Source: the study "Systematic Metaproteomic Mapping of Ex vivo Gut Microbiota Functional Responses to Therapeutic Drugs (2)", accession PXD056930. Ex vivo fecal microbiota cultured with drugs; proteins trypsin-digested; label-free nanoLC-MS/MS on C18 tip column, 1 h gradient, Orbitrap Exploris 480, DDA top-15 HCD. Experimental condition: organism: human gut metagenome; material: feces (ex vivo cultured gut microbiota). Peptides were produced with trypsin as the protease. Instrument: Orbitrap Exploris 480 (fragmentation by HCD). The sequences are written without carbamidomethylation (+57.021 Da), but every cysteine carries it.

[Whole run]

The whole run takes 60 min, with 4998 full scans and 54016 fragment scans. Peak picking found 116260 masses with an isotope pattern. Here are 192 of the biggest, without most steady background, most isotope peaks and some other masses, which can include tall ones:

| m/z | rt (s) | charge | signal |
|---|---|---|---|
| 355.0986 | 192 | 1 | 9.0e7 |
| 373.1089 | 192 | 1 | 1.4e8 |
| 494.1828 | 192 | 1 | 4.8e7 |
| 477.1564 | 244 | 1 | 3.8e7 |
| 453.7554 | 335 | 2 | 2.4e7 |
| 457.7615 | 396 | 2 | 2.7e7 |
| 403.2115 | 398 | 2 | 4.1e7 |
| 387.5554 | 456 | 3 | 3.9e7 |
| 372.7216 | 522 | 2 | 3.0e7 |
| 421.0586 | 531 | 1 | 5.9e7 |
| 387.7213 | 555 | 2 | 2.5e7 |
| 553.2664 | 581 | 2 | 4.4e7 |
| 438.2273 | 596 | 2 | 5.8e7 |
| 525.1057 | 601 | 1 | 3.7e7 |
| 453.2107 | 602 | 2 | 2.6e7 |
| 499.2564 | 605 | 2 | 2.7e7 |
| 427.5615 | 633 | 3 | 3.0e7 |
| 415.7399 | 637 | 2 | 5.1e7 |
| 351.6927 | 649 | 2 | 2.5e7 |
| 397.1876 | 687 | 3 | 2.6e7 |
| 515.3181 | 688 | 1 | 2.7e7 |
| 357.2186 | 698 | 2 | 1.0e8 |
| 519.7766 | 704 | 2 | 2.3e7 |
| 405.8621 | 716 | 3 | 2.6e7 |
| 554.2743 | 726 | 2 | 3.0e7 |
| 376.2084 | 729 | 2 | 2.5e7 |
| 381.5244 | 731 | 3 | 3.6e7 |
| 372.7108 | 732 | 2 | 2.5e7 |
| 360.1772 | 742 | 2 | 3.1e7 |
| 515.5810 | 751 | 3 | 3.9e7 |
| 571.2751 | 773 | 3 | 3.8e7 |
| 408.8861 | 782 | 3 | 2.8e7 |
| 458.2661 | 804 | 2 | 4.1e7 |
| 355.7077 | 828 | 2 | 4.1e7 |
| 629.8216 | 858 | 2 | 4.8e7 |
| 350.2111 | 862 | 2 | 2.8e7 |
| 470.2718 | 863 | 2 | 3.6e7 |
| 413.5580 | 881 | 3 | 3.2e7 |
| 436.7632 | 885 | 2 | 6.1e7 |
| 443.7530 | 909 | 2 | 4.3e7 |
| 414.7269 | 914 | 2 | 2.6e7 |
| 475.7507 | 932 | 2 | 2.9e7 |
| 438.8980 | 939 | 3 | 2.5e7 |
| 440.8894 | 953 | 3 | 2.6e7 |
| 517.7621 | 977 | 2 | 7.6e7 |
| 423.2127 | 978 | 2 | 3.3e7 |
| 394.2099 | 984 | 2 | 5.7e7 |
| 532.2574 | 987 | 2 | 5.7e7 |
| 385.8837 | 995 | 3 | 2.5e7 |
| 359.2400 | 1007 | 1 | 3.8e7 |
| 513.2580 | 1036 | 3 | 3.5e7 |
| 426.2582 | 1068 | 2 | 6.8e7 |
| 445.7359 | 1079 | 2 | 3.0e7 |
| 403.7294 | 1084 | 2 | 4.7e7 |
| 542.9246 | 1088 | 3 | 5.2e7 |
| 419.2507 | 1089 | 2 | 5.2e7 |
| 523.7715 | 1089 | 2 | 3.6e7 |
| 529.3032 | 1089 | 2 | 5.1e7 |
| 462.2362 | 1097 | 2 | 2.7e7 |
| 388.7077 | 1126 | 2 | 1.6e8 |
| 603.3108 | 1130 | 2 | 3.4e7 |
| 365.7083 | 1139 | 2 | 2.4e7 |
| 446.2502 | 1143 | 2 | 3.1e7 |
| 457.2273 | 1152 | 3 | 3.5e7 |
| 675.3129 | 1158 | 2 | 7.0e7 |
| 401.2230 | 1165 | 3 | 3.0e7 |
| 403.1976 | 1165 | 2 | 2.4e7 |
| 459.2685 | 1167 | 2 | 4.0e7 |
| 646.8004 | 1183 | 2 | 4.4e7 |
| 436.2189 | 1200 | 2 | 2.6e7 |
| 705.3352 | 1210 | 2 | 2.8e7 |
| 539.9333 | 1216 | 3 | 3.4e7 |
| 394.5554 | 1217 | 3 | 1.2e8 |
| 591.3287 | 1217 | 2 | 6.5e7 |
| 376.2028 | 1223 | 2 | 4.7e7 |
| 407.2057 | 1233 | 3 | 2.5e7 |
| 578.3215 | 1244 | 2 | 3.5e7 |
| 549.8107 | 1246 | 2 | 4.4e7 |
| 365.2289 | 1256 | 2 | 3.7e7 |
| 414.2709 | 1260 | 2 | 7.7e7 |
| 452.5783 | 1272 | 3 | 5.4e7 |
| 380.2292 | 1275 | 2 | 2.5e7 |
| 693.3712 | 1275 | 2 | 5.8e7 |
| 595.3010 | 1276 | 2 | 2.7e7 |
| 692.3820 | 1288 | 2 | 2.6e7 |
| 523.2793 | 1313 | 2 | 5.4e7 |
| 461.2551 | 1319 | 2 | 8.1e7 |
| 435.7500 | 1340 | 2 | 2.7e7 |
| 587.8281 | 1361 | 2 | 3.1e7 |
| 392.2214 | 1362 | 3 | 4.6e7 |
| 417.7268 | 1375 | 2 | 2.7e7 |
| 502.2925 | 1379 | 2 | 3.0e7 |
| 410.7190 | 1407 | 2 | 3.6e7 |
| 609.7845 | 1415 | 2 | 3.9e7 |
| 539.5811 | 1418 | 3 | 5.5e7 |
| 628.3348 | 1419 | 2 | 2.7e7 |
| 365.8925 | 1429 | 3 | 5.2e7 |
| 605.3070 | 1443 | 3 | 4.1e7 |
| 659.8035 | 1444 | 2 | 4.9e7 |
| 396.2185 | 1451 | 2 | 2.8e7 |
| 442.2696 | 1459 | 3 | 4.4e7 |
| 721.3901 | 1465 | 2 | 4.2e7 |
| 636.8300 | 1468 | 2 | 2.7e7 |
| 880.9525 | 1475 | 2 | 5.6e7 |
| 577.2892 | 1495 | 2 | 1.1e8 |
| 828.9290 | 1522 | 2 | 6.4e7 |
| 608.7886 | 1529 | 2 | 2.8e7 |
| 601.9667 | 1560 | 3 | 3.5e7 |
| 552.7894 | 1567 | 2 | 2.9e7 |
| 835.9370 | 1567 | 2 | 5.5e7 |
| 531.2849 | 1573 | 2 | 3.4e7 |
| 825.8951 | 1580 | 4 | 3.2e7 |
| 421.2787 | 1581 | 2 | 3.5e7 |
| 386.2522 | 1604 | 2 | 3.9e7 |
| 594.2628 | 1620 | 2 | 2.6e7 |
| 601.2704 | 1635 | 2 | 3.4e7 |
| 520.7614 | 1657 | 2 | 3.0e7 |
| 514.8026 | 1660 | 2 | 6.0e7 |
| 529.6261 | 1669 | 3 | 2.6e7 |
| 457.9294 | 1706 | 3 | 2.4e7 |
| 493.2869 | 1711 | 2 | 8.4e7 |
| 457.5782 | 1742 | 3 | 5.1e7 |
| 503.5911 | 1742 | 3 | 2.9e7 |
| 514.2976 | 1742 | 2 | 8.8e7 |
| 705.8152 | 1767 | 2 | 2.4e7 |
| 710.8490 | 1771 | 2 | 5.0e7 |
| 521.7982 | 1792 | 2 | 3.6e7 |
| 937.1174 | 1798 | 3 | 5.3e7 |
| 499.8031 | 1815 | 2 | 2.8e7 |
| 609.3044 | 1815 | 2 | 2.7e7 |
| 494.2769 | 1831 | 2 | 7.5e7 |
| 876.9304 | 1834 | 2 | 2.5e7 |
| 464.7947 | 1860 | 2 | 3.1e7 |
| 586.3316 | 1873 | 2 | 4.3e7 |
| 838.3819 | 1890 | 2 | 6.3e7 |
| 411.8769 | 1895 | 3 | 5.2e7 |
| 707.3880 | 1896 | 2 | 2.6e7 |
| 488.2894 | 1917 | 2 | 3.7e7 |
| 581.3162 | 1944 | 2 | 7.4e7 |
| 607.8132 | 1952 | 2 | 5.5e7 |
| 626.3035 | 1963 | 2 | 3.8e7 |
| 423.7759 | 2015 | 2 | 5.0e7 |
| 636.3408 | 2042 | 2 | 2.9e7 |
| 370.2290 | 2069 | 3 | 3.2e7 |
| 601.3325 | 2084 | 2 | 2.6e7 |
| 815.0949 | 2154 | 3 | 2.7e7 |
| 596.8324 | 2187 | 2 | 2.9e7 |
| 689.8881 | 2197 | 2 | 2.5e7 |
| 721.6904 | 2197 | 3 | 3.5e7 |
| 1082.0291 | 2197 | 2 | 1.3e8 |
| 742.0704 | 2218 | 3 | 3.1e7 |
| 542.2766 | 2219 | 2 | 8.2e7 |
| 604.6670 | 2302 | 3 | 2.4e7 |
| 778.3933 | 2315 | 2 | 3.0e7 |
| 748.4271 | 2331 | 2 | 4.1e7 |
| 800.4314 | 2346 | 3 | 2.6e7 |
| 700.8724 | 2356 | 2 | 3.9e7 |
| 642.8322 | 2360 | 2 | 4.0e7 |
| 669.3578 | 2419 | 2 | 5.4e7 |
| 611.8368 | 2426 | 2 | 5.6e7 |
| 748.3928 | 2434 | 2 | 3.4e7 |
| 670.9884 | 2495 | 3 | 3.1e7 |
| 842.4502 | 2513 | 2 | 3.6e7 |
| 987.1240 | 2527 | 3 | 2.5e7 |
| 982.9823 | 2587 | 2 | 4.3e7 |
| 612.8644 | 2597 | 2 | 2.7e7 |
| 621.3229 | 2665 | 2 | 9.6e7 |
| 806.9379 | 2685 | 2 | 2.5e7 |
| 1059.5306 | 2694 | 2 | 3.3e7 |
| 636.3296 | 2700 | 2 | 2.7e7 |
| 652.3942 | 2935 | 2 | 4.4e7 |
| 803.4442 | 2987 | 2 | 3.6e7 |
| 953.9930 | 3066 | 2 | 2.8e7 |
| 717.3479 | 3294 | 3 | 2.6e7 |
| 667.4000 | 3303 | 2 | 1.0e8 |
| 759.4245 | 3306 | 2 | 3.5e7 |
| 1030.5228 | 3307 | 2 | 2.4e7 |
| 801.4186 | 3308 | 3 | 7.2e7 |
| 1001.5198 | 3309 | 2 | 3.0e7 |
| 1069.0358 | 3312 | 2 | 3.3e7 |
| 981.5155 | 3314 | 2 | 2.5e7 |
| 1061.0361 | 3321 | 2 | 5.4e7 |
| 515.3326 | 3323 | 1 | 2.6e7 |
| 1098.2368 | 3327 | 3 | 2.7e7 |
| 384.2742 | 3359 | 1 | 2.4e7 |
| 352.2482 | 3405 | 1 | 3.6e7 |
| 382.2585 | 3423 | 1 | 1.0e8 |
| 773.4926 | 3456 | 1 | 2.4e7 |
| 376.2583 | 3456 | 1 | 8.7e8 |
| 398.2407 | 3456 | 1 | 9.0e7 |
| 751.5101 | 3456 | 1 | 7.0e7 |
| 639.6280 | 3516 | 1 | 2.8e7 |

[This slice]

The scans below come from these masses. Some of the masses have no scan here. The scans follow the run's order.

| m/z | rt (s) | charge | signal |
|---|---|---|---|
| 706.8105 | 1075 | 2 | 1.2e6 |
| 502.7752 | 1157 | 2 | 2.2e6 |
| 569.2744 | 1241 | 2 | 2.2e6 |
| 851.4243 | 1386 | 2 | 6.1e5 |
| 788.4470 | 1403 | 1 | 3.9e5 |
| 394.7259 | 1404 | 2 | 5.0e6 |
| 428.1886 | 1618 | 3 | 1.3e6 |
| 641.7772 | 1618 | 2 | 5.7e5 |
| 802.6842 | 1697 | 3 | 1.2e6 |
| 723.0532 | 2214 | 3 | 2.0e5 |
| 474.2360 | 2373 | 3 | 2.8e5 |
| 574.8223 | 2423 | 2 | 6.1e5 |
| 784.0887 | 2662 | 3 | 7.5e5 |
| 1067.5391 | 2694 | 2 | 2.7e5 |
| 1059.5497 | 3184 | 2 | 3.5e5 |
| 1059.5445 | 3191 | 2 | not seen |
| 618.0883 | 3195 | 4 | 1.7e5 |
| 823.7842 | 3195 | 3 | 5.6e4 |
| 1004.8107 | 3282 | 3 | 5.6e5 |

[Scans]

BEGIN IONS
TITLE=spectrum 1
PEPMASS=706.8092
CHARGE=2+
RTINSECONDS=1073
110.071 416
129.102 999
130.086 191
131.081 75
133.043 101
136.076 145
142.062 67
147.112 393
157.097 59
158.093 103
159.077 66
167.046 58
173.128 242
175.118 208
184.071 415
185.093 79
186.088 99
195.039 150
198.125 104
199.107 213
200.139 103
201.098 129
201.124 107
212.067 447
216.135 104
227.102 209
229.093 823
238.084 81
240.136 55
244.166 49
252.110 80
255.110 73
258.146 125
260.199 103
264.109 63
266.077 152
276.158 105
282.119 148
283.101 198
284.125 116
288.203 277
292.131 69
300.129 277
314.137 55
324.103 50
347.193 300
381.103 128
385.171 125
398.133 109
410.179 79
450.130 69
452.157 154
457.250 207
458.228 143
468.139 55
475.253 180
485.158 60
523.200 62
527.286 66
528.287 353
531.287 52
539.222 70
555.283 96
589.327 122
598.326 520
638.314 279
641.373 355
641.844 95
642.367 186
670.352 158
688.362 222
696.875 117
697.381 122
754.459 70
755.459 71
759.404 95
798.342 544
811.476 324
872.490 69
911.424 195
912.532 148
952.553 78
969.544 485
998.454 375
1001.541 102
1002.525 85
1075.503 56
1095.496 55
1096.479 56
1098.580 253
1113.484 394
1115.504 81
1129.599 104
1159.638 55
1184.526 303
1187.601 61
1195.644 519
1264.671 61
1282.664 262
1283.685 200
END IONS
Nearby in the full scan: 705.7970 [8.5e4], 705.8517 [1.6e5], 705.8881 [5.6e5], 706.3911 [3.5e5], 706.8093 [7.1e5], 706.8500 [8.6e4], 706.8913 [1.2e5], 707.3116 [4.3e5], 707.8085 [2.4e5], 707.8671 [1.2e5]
Rank 1: NNADSLCYQAEK - 0.99
Matched peaks: 129.102 -> y(1)-H2O | 130.086 -> y(1)-NH3 | 133.043 -> immonium C(cam) | 136.076 -> immonium Y | 147.112 -> y(1) | 201.098 -> a(2) | 212.067 -> b(2)-NH3 | 229.093 -> b(2) | 258.146 -> y(2)-H2O | 276.158 -> y(2) | 282.119 -> b(3)-H2O | 283.101 -> b(3)-NH3 | 300.129 -> b(3) | 347.193 -> y(3) | 398.133 -> b(4)-NH3 | 452.157 -> internal CYQ | 458.228 -> y(4)-NH3 | 475.253 -> y(4) | 485.158 -> b(5)-NH3 | 638.314 -> y(5) | 798.342 -> y(6) | 911.424 -> y(7) | 998.454 -> y(8) | 1113.484 -> y(9) | 1184.526 -> y(10)
Another precursor seems to contribute: KSPEGTGIIAGGPAR [z=2] - 175.118 -> y(1) | 216.135 -> b(2) | 457.250 -> y(5) | 528.287 -> y(6) | 641.373 -> y(7) | 754.459 -> y(8) | 811.476 -> y(9) | 969.544 -> y(11) | 1195.644 -> y(13) | 1282.664 -> y(14)

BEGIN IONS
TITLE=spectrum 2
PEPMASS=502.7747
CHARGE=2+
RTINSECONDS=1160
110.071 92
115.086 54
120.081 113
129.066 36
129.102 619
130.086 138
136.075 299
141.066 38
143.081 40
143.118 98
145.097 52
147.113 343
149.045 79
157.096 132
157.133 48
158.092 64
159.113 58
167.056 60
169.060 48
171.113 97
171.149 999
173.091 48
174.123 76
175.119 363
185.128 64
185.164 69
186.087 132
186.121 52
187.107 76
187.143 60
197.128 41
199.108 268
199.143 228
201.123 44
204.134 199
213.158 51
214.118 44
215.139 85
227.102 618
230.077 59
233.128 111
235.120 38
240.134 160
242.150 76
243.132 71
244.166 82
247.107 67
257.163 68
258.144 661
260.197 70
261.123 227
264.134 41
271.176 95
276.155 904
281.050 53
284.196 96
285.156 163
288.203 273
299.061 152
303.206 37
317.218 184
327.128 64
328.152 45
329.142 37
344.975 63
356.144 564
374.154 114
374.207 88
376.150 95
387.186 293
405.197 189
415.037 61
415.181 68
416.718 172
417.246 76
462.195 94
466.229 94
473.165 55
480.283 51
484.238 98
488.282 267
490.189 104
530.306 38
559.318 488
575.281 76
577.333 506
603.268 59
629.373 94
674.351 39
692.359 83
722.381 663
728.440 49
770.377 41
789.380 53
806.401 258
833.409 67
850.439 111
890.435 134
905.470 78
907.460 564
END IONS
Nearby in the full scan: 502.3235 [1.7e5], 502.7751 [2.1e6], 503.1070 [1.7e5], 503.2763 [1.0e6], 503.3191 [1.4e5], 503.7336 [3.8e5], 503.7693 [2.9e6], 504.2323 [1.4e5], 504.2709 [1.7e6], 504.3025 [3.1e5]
Rank 1: VVNDPYIGK - 0.99
Matched peaks: 129.102 -> y(1)-H2O | 130.086 -> y(1)-NH3 | 136.075 -> immonium Y | 147.113 -> y(1) | 171.149 -> a(2) | 187.107 -> y(2)-NH3 | 199.143 -> b(2) | 204.134 -> y(2) | 317.218 -> y(3) | 327.128 -> internal NDP | 374.207 -> internal PYI | 376.150 -> internal DPY | 480.283 -> y(4) | 490.189 -> internal NDPY | 577.333 -> y(5) | 674.351 -> y(6)-H2O | 692.359 -> y(6) | 789.380 -> y(7)-NH3 | 806.401 -> y(7) | 905.470 -> y(8)

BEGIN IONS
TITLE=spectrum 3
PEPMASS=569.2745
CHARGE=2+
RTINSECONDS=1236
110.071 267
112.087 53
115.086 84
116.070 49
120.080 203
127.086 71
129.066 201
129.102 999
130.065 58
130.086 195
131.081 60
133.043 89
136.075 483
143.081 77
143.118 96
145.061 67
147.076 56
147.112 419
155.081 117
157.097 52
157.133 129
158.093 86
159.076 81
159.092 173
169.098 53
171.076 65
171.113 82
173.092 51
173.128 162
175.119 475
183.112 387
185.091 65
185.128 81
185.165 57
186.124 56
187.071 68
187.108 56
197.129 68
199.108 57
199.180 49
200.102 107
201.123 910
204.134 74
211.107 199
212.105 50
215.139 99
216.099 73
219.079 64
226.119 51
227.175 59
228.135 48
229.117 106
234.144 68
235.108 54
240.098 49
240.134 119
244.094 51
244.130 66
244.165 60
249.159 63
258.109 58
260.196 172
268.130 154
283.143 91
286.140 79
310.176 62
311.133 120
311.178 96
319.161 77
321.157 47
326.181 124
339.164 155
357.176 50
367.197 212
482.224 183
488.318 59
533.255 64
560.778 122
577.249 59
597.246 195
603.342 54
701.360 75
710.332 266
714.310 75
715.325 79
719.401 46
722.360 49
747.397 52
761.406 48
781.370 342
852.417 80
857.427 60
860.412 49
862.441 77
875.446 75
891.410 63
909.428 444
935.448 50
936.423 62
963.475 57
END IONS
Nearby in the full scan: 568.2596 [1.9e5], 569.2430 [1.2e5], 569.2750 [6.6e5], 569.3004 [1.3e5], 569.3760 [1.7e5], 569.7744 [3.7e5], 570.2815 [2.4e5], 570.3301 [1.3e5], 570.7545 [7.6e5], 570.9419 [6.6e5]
Rank 1: EVGAALDDGYK - 0.99
Matched peaks: 129.102 -> y(1)-H2O | 130.086 -> y(1)-NH3 | 136.075 -> immonium Y | 147.112 -> y(1) | 200.102 -> internal GAA | 201.123 -> a(2) | 211.107 -> b(2)-H2O | 228.135 -> internal VGA | 229.117 -> b(2) | 268.130 -> b(3)-H2O | 286.140 -> b(3) | 310.176 -> y(2) | 339.164 -> b(4)-H2O | 357.176 -> b(4) | 367.197 -> y(3) | 482.224 -> y(4) | 597.246 -> y(5) | 710.332 -> y(6) | 781.370 -> y(7) | 891.410 -> y(9)-H2O | 909.428 -> y(9)

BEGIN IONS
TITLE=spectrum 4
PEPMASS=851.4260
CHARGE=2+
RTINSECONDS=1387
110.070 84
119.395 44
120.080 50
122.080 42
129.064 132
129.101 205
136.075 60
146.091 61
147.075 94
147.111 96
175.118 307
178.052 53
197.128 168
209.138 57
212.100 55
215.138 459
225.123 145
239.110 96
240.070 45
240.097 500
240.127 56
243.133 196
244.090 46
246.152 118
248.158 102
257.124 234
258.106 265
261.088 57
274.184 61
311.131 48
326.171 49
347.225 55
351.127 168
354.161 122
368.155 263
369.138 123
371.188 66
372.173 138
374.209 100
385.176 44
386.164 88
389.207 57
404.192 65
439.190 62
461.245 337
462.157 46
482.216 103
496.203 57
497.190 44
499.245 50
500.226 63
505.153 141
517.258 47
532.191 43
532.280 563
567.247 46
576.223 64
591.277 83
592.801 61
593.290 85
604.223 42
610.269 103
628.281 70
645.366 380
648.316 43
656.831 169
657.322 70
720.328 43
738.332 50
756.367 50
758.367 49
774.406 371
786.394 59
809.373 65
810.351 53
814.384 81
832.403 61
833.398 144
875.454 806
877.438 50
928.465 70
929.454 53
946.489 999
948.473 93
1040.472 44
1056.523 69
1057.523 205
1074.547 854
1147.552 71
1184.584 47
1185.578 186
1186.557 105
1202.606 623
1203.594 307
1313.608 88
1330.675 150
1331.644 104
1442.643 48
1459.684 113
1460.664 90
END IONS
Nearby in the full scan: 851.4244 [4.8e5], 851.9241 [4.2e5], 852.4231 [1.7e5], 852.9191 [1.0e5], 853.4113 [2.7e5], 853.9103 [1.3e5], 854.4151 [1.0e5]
Rank 1: EIEQQQATEIASQAR - 0.99
Matched peaks: 175.118 -> y(1) | 215.138 -> a(2) | 225.123 -> b(2)-H2O | 240.097 -> internal EQ-H2O | 243.133 -> b(2) | 246.152 -> y(2) | 257.124 -> internal QQ | 258.106 -> internal EQ | 354.161 -> b(3)-H2O | 368.155 -> internal EQQ-H2O | 371.188 -> internal IEQ | 372.173 -> b(3) | 374.209 -> y(3) | 386.164 -> internal EQQ | 461.245 -> y(4) | 482.216 -> b(4)-H2O | 499.245 -> internal IEQQ | 500.226 -> b(4) | 532.280 -> y(5) | 592.801 -> y(11)-H2O++ | 593.290 -> y(11)-NH3++ | 628.281 -> b(5) | 645.366 -> y(6) | 656.831 -> y(12)-H2O++ | 657.322 -> y(12)-NH3++ | 738.332 -> b(6)-H2O | 774.406 -> y(7) | 809.373 -> b(7)-H2O | 810.351 -> b(7)-NH3 | 875.454 -> y(8) | 928.465 -> y(9)-H2O | 929.454 -> y(9)-NH3 | 946.489 -> y(9) | 1056.523 -> y(10)-H2O | 1057.523 -> y(10)-NH3 | 1074.547 -> y(10) | 1184.584 -> y(11)-H2O | 1185.578 -> y(11)-NH3 | 1202.606 -> y(11) | 1330.675 -> y(12) | 1459.684 -> y(13)

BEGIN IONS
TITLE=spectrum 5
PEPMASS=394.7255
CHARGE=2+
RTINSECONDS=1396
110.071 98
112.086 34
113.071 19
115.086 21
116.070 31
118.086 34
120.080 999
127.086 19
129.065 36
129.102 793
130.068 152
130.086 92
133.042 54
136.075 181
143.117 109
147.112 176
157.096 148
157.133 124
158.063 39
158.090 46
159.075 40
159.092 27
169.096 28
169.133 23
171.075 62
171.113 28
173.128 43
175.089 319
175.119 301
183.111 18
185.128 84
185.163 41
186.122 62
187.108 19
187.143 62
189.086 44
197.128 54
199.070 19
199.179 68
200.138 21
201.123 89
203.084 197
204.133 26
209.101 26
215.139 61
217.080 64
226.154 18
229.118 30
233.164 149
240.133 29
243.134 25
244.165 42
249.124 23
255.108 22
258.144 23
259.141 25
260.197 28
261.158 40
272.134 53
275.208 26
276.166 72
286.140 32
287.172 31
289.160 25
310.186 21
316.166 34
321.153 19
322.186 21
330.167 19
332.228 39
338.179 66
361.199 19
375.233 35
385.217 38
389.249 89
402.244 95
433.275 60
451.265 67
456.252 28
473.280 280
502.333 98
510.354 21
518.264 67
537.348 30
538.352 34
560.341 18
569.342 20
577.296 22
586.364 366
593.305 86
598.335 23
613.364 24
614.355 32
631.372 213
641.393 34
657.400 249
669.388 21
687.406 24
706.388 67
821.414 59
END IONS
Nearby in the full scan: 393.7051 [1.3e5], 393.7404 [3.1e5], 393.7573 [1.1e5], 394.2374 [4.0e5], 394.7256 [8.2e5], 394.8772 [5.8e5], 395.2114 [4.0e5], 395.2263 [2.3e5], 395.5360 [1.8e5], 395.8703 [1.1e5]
Rank 1: MALALNR - 0.99
Matched peaks: 112.086 -> immonium R-NH3 | 158.090 -> y(1)-NH3 | 175.089 -> a(2) | 175.119 -> y(1) | 203.084 -> b(2) | 272.134 -> y(2)-NH3 | 289.160 -> y(2) | 316.166 -> b(3) | 385.217 -> y(3)-NH3 | 402.244 -> y(3) | 456.252 -> y(4)-NH3 | 473.280 -> y(4) | 569.342 -> y(5)-NH3 | 586.364 -> y(5) | 657.400 -> y(6)

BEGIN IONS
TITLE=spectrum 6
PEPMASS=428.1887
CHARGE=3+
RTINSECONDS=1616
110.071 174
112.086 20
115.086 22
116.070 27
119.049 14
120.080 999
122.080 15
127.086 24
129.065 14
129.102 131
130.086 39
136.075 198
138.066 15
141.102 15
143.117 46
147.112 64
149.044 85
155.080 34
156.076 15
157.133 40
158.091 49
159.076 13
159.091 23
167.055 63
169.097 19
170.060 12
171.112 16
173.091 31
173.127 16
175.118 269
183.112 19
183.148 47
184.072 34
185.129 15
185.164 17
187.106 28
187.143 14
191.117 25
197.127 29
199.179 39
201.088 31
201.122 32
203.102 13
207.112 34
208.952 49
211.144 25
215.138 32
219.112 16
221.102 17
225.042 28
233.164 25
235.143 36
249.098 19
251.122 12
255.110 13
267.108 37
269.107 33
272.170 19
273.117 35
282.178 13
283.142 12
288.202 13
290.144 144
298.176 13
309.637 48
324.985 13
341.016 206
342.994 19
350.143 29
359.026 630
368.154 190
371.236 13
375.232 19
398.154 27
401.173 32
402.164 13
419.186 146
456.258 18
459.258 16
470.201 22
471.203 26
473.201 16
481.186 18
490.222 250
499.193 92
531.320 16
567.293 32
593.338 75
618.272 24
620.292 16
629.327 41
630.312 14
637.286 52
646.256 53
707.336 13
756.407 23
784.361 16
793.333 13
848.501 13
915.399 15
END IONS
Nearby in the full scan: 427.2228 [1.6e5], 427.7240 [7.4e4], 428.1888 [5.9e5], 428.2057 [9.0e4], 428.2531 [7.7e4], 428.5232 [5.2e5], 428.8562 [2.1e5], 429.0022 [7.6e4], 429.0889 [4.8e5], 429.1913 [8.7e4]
Rank 1: TEHMFFAEDR - 0.99
Matched peaks: 110.071 -> immonium H | 112.086 -> immonium R-NH3 | 120.080 -> immonium F | 158.091 -> y(1)-NH3 | 175.118 -> y(1) | 191.117 -> internal FA-CO | 201.088 -> y(3)-H2O++ | 203.102 -> a(2) | 219.112 -> internal FA | 249.098 -> internal EH-H2O | 267.108 -> internal EH | 269.107 -> internal HM | 273.117 -> y(2)-NH3 | 290.144 -> y(2) | 350.143 -> b(3)-H2O | 368.154 -> b(3) | 401.173 -> y(3)-H2O | 402.164 -> y(3)-NH3 | 419.186 -> y(3) | 471.203 -> a(4) | 473.201 -> y(4)-NH3 | 481.186 -> b(4)-H2O | 490.222 -> y(4) | 499.193 -> b(4) | 618.272 -> a(5) | 637.286 -> y(5) | 646.256 -> b(5) | 784.361 -> y(6) | 793.333 -> b(6) | 915.399 -> y(7)

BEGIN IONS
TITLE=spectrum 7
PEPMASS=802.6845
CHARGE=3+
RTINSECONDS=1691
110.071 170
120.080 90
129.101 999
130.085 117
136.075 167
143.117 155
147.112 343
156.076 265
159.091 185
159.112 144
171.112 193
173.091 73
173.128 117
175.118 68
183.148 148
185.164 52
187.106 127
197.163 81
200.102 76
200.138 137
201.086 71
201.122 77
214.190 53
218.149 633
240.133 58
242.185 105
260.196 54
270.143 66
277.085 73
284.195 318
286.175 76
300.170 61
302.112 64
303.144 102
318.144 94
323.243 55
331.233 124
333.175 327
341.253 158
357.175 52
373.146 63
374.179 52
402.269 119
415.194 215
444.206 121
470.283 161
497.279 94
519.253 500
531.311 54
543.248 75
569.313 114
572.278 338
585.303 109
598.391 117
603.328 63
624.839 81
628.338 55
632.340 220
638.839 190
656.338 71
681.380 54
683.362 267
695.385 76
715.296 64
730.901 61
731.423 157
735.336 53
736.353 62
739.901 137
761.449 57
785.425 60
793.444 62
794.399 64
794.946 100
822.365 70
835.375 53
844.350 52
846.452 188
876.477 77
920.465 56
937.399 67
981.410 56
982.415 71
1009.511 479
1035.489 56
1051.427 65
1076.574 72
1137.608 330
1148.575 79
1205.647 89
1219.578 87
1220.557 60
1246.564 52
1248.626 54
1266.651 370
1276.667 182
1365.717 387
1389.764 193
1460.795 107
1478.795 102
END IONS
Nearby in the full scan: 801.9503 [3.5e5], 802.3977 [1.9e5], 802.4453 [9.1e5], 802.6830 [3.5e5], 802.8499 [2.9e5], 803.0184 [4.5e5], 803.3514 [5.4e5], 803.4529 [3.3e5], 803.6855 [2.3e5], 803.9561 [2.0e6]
Rank 1: VSPNDHANFGQSTNDSYPTAFH - 0.90
Matched peaks: 110.071 -> immonium H | 120.080 -> immonium F | 136.075 -> immonium Y | 156.076 -> y(1) | 159.112 -> a(2) | 187.106 -> b(2) | 303.144 -> y(2) | 374.179 -> y(3) | 572.278 -> y(5) | 735.336 -> y(6) | 822.365 -> y(7) | 937.399 -> y(8) | 1051.427 -> y(9)

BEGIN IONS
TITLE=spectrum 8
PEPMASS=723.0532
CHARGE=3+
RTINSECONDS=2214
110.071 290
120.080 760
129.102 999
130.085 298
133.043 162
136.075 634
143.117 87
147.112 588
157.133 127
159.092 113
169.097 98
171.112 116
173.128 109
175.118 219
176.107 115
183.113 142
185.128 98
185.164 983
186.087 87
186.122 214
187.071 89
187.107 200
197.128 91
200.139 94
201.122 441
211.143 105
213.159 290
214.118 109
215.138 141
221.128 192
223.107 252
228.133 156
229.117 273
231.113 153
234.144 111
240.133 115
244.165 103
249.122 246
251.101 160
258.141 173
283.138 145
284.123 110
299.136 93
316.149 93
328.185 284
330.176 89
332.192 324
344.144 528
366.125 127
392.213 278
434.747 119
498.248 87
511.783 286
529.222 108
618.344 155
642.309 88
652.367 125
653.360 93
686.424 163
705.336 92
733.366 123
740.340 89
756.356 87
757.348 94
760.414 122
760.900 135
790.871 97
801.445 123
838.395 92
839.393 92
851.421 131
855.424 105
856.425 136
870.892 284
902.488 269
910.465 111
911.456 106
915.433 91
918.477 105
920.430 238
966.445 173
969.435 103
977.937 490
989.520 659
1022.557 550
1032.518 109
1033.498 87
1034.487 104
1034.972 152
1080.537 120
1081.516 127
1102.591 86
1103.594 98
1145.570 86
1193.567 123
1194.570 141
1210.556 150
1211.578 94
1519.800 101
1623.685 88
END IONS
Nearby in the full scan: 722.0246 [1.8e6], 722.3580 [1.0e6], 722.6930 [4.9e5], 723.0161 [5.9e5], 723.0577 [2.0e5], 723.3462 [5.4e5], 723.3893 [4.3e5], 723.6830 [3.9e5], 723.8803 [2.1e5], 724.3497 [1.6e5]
Rank 1: FTVDGKPADTLPGHILSAAEK - 0.90
Matched peaks: 110.071 -> immonium H | 120.080 -> immonium F | 129.102 -> y(1)-H2O | 130.085 -> y(1)-NH3 | 147.112 -> y(1) | 221.128 -> a(2) | 231.113 -> b(2)-H2O | 249.122 -> b(2) | 258.141 -> y(2)-H2O | 284.123 -> internal PAD | 316.149 -> internal TVD | 330.176 -> b(3)-H2O | 434.747 -> y(8)++ | 511.783 -> y(10)++ | 618.344 -> y(6) | 760.414 -> y(15)++ | 910.465 -> y(18)++ | 1022.557 -> y(10) | 1145.570 -> b(11) | 1519.800 -> y(15)
Another precursor seems to contribute: LGEDNINVVEGNEQFISASK [z=3] - 171.112 -> b(2) | 234.144 -> y(2) | 392.213 -> y(4) | 529.222 -> b(5) | 642.309 -> b(6) | 652.367 -> y(6)

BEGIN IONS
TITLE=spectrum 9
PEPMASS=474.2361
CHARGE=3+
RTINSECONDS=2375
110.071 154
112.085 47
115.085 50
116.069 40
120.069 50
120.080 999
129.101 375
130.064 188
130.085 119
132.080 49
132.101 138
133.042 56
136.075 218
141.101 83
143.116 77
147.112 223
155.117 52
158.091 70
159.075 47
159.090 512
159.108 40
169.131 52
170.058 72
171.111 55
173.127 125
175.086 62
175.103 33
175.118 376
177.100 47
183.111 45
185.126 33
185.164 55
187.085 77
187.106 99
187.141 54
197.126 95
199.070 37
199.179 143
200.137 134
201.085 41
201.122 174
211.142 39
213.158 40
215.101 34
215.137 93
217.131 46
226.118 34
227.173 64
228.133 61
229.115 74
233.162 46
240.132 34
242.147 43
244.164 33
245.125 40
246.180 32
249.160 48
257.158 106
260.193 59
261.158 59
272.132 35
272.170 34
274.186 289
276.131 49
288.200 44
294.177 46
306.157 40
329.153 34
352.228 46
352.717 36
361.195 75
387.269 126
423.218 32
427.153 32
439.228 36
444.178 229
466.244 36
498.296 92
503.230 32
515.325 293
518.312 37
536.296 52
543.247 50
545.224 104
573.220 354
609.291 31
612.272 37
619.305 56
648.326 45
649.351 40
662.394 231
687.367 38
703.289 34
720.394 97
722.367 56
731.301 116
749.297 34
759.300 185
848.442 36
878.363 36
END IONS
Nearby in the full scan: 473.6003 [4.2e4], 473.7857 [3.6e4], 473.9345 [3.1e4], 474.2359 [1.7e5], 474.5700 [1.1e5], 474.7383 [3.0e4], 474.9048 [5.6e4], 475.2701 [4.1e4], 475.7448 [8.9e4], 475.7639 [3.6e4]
Rank 1: RGDDEWFQIVR - 0.99
Matched peaks: 112.085 -> immonium R-NH3 | 120.080 -> immonium F | 158.091 -> y(1)-NH3 | 159.090 -> immonium W | 175.118 -> y(1) | 185.164 -> internal IV-CO | 213.158 -> internal IV | 242.147 -> internal QI | 257.158 -> y(2)-NH3 | 274.186 -> y(2) | 276.131 -> internal FQ | 329.153 -> b(3) | 387.269 -> y(3) | 427.153 -> b(4)-NH3 | 444.178 -> b(4) | 498.296 -> y(4)-NH3 | 515.325 -> y(4) | 545.224 -> a(5) | 573.220 -> b(5) | 662.394 -> y(5) | 731.301 -> a(6) | 759.300 -> b(6)

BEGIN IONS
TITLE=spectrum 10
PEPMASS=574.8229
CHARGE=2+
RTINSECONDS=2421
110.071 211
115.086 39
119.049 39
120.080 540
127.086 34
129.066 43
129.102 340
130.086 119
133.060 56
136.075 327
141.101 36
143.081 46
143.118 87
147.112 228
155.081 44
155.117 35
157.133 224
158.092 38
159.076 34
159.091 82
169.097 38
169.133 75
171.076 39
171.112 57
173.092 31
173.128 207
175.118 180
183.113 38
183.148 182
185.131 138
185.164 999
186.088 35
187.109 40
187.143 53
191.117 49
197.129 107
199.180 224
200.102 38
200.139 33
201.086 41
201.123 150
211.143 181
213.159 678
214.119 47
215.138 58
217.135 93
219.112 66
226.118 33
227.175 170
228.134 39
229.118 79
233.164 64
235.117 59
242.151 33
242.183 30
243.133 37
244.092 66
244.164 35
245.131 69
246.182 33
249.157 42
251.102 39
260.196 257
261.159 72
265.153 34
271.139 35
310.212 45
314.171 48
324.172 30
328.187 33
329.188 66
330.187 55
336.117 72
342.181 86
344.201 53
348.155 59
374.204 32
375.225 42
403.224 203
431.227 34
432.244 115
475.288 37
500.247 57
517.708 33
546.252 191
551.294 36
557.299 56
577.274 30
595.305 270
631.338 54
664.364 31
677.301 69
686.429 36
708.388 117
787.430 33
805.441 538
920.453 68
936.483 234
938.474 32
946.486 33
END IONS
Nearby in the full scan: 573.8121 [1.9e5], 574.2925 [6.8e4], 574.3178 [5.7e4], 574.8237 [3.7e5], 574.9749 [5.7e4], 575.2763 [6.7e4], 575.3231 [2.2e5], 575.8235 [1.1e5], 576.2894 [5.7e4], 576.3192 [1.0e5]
Rank 1: VIMPLYGDLK - 0.99
Matched peaks: 129.102 -> y(1)-H2O | 130.086 -> y(1)-NH3 | 136.075 -> immonium Y | 147.112 -> y(1) | 185.164 -> a(2) | 213.159 -> b(2) | 242.183 -> y(2)-H2O | 260.196 -> y(2) | 336.117 -> internal YGD | 342.181 -> internal IMP | 344.201 -> b(3) | 374.204 -> internal PLY | 375.225 -> y(3) | 403.224 -> y(7)++ | 431.227 -> internal PLYG | 432.244 -> y(4) | 546.252 -> internal PLYGD | 595.305 -> y(5) | 708.388 -> y(6) | 787.430 -> y(7)-H2O | 805.441 -> y(7) | 936.483 -> y(8)

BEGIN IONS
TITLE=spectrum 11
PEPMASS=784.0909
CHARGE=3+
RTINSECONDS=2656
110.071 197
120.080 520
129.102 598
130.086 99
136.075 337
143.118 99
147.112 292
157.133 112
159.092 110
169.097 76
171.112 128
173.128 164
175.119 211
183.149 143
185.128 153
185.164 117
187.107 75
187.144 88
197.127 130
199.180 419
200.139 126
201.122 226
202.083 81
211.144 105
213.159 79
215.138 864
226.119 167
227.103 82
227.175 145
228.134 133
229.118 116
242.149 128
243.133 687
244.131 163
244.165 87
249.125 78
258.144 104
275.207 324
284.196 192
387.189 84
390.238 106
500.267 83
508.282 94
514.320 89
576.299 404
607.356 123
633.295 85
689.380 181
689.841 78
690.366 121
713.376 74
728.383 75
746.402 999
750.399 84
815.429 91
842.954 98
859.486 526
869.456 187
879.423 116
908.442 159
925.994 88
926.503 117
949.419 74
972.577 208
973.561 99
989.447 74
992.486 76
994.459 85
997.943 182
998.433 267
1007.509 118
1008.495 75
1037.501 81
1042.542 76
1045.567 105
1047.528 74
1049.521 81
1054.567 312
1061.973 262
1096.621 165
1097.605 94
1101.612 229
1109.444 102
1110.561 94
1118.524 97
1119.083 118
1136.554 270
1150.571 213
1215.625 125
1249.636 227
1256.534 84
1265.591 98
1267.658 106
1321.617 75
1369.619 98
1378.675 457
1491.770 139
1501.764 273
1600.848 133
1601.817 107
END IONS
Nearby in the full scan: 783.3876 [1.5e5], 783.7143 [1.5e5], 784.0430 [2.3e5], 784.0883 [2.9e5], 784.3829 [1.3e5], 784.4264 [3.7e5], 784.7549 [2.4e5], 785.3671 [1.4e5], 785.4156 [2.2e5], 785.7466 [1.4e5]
Rank 1: IESGIIHVGDEVEILGLGEDKK - 0.99
Matched peaks: 110.071 -> immonium H | 129.102 -> y(1)-H2O | 130.086 -> y(1)-NH3 | 143.118 -> internal GI-CO | 147.112 -> y(1) | 171.112 -> internal GI | 187.107 -> y(3)-NH3++ | 199.180 -> internal II-CO | 201.122 -> internal EV-CO | 215.138 -> a(2) | 227.175 -> internal II | 228.134 -> internal GLG | 229.118 -> internal EV | 243.133 -> b(2) | 258.144 -> internal SGI | 275.207 -> y(2) | 284.196 -> internal GII | 387.189 -> b(4) | 390.238 -> y(3) | 500.267 -> b(5) | 576.299 -> y(5) | 689.380 -> y(6) | 689.841 -> b(13)++ | 728.383 -> y(7)-H2O | 746.402 -> y(7) | 859.486 -> y(8) | 869.456 -> y(16)++ | 925.994 -> y(17)++ | 926.503 -> y(17)++ iso1 | 972.577 -> y(9) | 1045.567 -> y(20)-H2O++ | 1054.567 -> y(20)++ | 1101.612 -> y(10) | 1110.561 -> y(21)-NH3++ | 1119.083 -> y(21)++ | 1150.571 -> b(11) | 1249.636 -> b(12) | 1378.675 -> b(13) | 1491.770 -> b(14) | 1501.764 -> y(14) | 1600.848 -> y(15)

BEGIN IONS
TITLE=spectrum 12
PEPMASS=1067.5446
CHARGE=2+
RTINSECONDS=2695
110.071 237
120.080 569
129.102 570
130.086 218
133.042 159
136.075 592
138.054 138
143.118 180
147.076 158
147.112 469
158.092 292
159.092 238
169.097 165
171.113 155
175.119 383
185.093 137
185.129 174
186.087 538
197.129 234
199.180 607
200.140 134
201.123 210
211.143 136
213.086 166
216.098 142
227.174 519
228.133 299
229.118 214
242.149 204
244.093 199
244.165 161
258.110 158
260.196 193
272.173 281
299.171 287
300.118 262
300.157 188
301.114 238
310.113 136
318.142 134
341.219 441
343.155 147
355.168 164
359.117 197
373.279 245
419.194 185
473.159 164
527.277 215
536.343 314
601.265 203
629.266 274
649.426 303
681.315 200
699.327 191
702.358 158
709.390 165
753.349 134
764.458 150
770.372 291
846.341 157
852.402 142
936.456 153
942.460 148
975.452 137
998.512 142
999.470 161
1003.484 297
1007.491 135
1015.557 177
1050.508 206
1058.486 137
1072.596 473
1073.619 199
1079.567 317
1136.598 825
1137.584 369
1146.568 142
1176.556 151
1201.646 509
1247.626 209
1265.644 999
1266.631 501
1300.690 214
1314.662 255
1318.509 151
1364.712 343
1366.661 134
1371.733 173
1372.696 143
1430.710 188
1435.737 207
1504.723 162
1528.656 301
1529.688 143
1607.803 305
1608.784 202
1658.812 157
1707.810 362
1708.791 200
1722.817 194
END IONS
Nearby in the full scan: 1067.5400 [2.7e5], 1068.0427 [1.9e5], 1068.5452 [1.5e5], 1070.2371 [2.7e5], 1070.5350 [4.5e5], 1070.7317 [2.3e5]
Rank 1: not identified

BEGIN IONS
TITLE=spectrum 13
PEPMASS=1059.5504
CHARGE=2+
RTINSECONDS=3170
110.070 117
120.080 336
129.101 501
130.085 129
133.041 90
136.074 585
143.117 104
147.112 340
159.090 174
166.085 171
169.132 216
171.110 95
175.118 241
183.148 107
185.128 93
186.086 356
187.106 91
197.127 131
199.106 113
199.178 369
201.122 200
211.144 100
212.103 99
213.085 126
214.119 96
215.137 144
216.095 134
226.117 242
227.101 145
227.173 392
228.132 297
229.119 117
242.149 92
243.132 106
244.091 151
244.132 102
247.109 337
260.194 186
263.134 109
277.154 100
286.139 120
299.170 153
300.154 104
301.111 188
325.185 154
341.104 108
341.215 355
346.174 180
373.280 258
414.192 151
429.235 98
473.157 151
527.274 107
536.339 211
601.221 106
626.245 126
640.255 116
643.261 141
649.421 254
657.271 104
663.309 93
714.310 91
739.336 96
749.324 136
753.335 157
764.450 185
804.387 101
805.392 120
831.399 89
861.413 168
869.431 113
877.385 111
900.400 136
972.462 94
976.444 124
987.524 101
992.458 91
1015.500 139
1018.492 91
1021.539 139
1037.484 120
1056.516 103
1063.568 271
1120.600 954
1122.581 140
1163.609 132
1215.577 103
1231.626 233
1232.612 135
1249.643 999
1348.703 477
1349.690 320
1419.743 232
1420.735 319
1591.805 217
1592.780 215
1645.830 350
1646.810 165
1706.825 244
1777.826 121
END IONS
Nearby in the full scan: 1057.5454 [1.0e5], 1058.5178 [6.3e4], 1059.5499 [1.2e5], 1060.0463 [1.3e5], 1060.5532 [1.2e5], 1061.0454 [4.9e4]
Rank 1: no peptide assigned

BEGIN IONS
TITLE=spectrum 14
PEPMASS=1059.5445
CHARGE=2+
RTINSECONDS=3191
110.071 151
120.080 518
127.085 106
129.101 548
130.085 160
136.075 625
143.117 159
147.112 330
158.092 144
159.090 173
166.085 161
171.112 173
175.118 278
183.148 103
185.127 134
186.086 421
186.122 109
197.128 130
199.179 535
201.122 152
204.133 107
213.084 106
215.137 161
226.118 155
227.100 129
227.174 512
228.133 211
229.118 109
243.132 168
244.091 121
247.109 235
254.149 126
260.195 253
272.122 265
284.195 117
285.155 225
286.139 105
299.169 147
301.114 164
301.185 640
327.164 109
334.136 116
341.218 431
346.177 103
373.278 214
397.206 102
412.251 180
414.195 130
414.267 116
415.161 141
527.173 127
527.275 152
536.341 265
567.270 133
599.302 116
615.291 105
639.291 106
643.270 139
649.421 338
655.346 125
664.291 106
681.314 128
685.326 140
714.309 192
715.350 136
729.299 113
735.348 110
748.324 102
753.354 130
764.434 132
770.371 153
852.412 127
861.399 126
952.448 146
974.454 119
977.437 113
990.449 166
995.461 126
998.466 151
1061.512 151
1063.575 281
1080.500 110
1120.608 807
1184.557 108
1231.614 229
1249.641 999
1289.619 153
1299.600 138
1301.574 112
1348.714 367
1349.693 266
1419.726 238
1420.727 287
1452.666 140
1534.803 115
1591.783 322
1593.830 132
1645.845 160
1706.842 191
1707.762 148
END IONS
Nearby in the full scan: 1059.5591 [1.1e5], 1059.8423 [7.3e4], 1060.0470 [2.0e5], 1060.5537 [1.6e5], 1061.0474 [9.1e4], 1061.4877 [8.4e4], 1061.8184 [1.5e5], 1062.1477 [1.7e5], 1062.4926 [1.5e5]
Rank 1: unassigned

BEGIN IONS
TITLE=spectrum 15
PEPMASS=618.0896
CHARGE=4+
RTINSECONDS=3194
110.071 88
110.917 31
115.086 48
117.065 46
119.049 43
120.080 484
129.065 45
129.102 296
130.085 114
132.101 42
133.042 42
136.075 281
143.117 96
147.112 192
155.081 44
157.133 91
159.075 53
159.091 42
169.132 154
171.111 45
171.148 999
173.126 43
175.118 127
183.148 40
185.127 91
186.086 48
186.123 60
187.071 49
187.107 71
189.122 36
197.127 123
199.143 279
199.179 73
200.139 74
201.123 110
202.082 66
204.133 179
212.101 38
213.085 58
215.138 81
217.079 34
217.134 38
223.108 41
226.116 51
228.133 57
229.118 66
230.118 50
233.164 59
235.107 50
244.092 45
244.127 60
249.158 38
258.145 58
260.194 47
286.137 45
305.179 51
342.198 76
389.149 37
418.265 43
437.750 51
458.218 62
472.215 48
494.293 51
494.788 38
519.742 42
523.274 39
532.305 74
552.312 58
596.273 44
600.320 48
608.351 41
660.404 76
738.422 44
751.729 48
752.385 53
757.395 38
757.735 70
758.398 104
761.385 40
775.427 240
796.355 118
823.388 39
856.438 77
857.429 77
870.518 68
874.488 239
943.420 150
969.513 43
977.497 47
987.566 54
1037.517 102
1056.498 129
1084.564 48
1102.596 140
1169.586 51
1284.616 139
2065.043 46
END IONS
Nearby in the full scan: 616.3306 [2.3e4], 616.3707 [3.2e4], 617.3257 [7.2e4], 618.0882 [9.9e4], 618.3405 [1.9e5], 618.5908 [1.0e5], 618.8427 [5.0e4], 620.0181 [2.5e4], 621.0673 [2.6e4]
Rank 1: VVSGGTENHLFLLDLVDKNLTGK - 0.99
Matched peaks: 110.071 -> immonium H | 120.080 -> immonium F | 129.102 -> y(1)-H2O | 130.085 -> y(1)-NH3 | 147.112 -> y(1) | 159.075 -> internal GT | 171.148 -> a(2) | 186.123 -> y(2)-H2O | 187.107 -> y(2)-NH3 | 197.127 -> internal LT-H2O | 199.143 -> b(2) | 200.139 -> internal NL-CO | 201.123 -> y(4)-NH3++ | 202.082 -> internal SGG | 204.133 -> y(2) | 215.138 -> internal LT | 228.133 -> internal NL | 229.118 -> internal LD | 244.092 -> internal EN | 244.127 -> internal DK | 258.145 -> y(5)-NH3++ | 305.179 -> y(3) | 342.198 -> internal LLD | 418.265 -> y(4) | 437.750 -> y(8)++ | 494.293 -> y(9)++ | 532.305 -> y(5) | 608.351 -> y(11)++ | 660.404 -> y(6) | 738.422 -> y(13)++ | 757.735 -> y(21)+++ | 758.398 -> y(7)-NH3 | 775.427 -> y(7) | 874.488 -> y(8) | 969.513 -> b(18)++ | 987.566 -> y(9) | 1102.596 -> y(10)

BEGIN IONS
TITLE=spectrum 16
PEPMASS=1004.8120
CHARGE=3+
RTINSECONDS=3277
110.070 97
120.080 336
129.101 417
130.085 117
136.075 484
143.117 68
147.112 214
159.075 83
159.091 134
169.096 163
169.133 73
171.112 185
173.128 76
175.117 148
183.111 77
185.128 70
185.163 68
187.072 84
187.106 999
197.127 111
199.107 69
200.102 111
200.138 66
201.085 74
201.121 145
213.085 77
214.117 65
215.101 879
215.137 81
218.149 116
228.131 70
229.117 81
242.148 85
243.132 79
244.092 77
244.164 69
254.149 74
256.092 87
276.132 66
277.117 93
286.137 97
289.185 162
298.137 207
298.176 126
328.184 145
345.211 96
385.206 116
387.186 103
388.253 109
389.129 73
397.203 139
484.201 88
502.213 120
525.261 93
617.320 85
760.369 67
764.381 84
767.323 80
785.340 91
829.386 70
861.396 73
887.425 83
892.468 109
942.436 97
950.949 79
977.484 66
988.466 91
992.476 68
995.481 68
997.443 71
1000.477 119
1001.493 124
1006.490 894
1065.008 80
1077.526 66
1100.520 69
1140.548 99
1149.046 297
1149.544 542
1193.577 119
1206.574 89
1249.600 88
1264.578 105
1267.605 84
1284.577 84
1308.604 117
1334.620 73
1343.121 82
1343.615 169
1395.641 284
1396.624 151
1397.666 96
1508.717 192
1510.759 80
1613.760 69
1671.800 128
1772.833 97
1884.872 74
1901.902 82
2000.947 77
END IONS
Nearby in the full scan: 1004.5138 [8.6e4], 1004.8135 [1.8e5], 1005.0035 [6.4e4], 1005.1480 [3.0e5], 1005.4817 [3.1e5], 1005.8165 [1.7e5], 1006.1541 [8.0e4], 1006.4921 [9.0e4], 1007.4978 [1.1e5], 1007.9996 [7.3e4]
Rank 1: DVLGTDDPAEVQTYLSDWDKFNDVAAK - 0.99
Matched peaks: 120.080 -> immonium F | 129.101 -> y(1)-H2O | 130.085 -> y(1)-NH3 | 136.075 -> immonium Y | 143.117 -> internal LG-CO | 147.112 -> y(1) | 159.075 -> internal GT | 159.091 -> immonium W | 169.096 -> internal PA | 171.112 -> internal LG | 187.106 -> a(2) | 200.138 -> y(2)-H2O | 201.085 -> internal AE | 201.121 -> y(2)-NH3 | 213.085 -> internal DP | 215.101 -> b(2) | 218.149 -> y(2) | 228.131 -> internal VQ | 229.117 -> internal EV | 242.148 -> internal VAA | 286.137 -> internal DVA | 289.185 -> y(3) | 298.137 -> internal PAE | 328.184 -> b(3) | 385.206 -> b(4) | 387.186 -> internal LGTD | 388.253 -> y(4) | 389.129 -> internal GTDD | 397.203 -> internal PAEV | 525.261 -> internal PAEVQ | 617.320 -> y(6) | 764.381 -> y(7) | 892.468 -> y(8) | 942.436 -> y(16)-NH3++ | 950.949 -> y(16)++ | 1000.477 -> y(17)++ | 1065.008 -> y(18)++ | 1100.520 -> y(19)++ | 1140.548 -> y(20)-NH3++ | 1149.046 -> y(20)++ | 1149.544 -> y(20)++ iso1 | 1193.577 -> y(10) | 1206.574 -> y(21)++ | 1308.604 -> y(11) | 1343.121 -> y(24)++ | 1343.615 -> y(24)++ iso1 | 1395.641 -> y(12) | 1508.717 -> y(13) | 1671.800 -> y(14) | 1772.833 -> y(15)

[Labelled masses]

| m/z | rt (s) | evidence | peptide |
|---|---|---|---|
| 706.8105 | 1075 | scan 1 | NNADSLCYQAEK |
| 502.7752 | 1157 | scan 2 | VVNDPYIGK |
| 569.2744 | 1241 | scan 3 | EVGAALDDGYK |
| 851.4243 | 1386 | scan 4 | EIEQQQATEIASQAR |
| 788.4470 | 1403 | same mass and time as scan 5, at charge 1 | MALALNR |
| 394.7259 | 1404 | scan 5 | MALALNR |
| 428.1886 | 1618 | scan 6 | TEHMFFAEDR |
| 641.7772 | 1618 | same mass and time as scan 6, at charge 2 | TEHMFFAEDR |
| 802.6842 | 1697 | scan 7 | VSPNDHANFGQSTNDSYPTAFH |
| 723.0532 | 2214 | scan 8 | FTVDGKPADTLPGHILSAAEK |
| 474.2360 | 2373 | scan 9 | RGDDEWFQIVR |
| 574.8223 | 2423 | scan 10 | VIMPLYGDLK |
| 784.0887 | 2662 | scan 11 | IESGIIHVGDEVEILGLGEDKK |
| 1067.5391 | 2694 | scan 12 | unassigned |
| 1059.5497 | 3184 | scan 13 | unassigned |
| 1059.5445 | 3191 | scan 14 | unassigned |
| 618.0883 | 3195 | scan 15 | VVSGGTENHLFLLDLVDKNLTGK |
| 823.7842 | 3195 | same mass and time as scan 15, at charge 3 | VVSGGTENHLFLLDLVDKNLTGK |
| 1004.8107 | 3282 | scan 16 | DVLGTDDPAEVQTYLSDWDKFNDVAAK |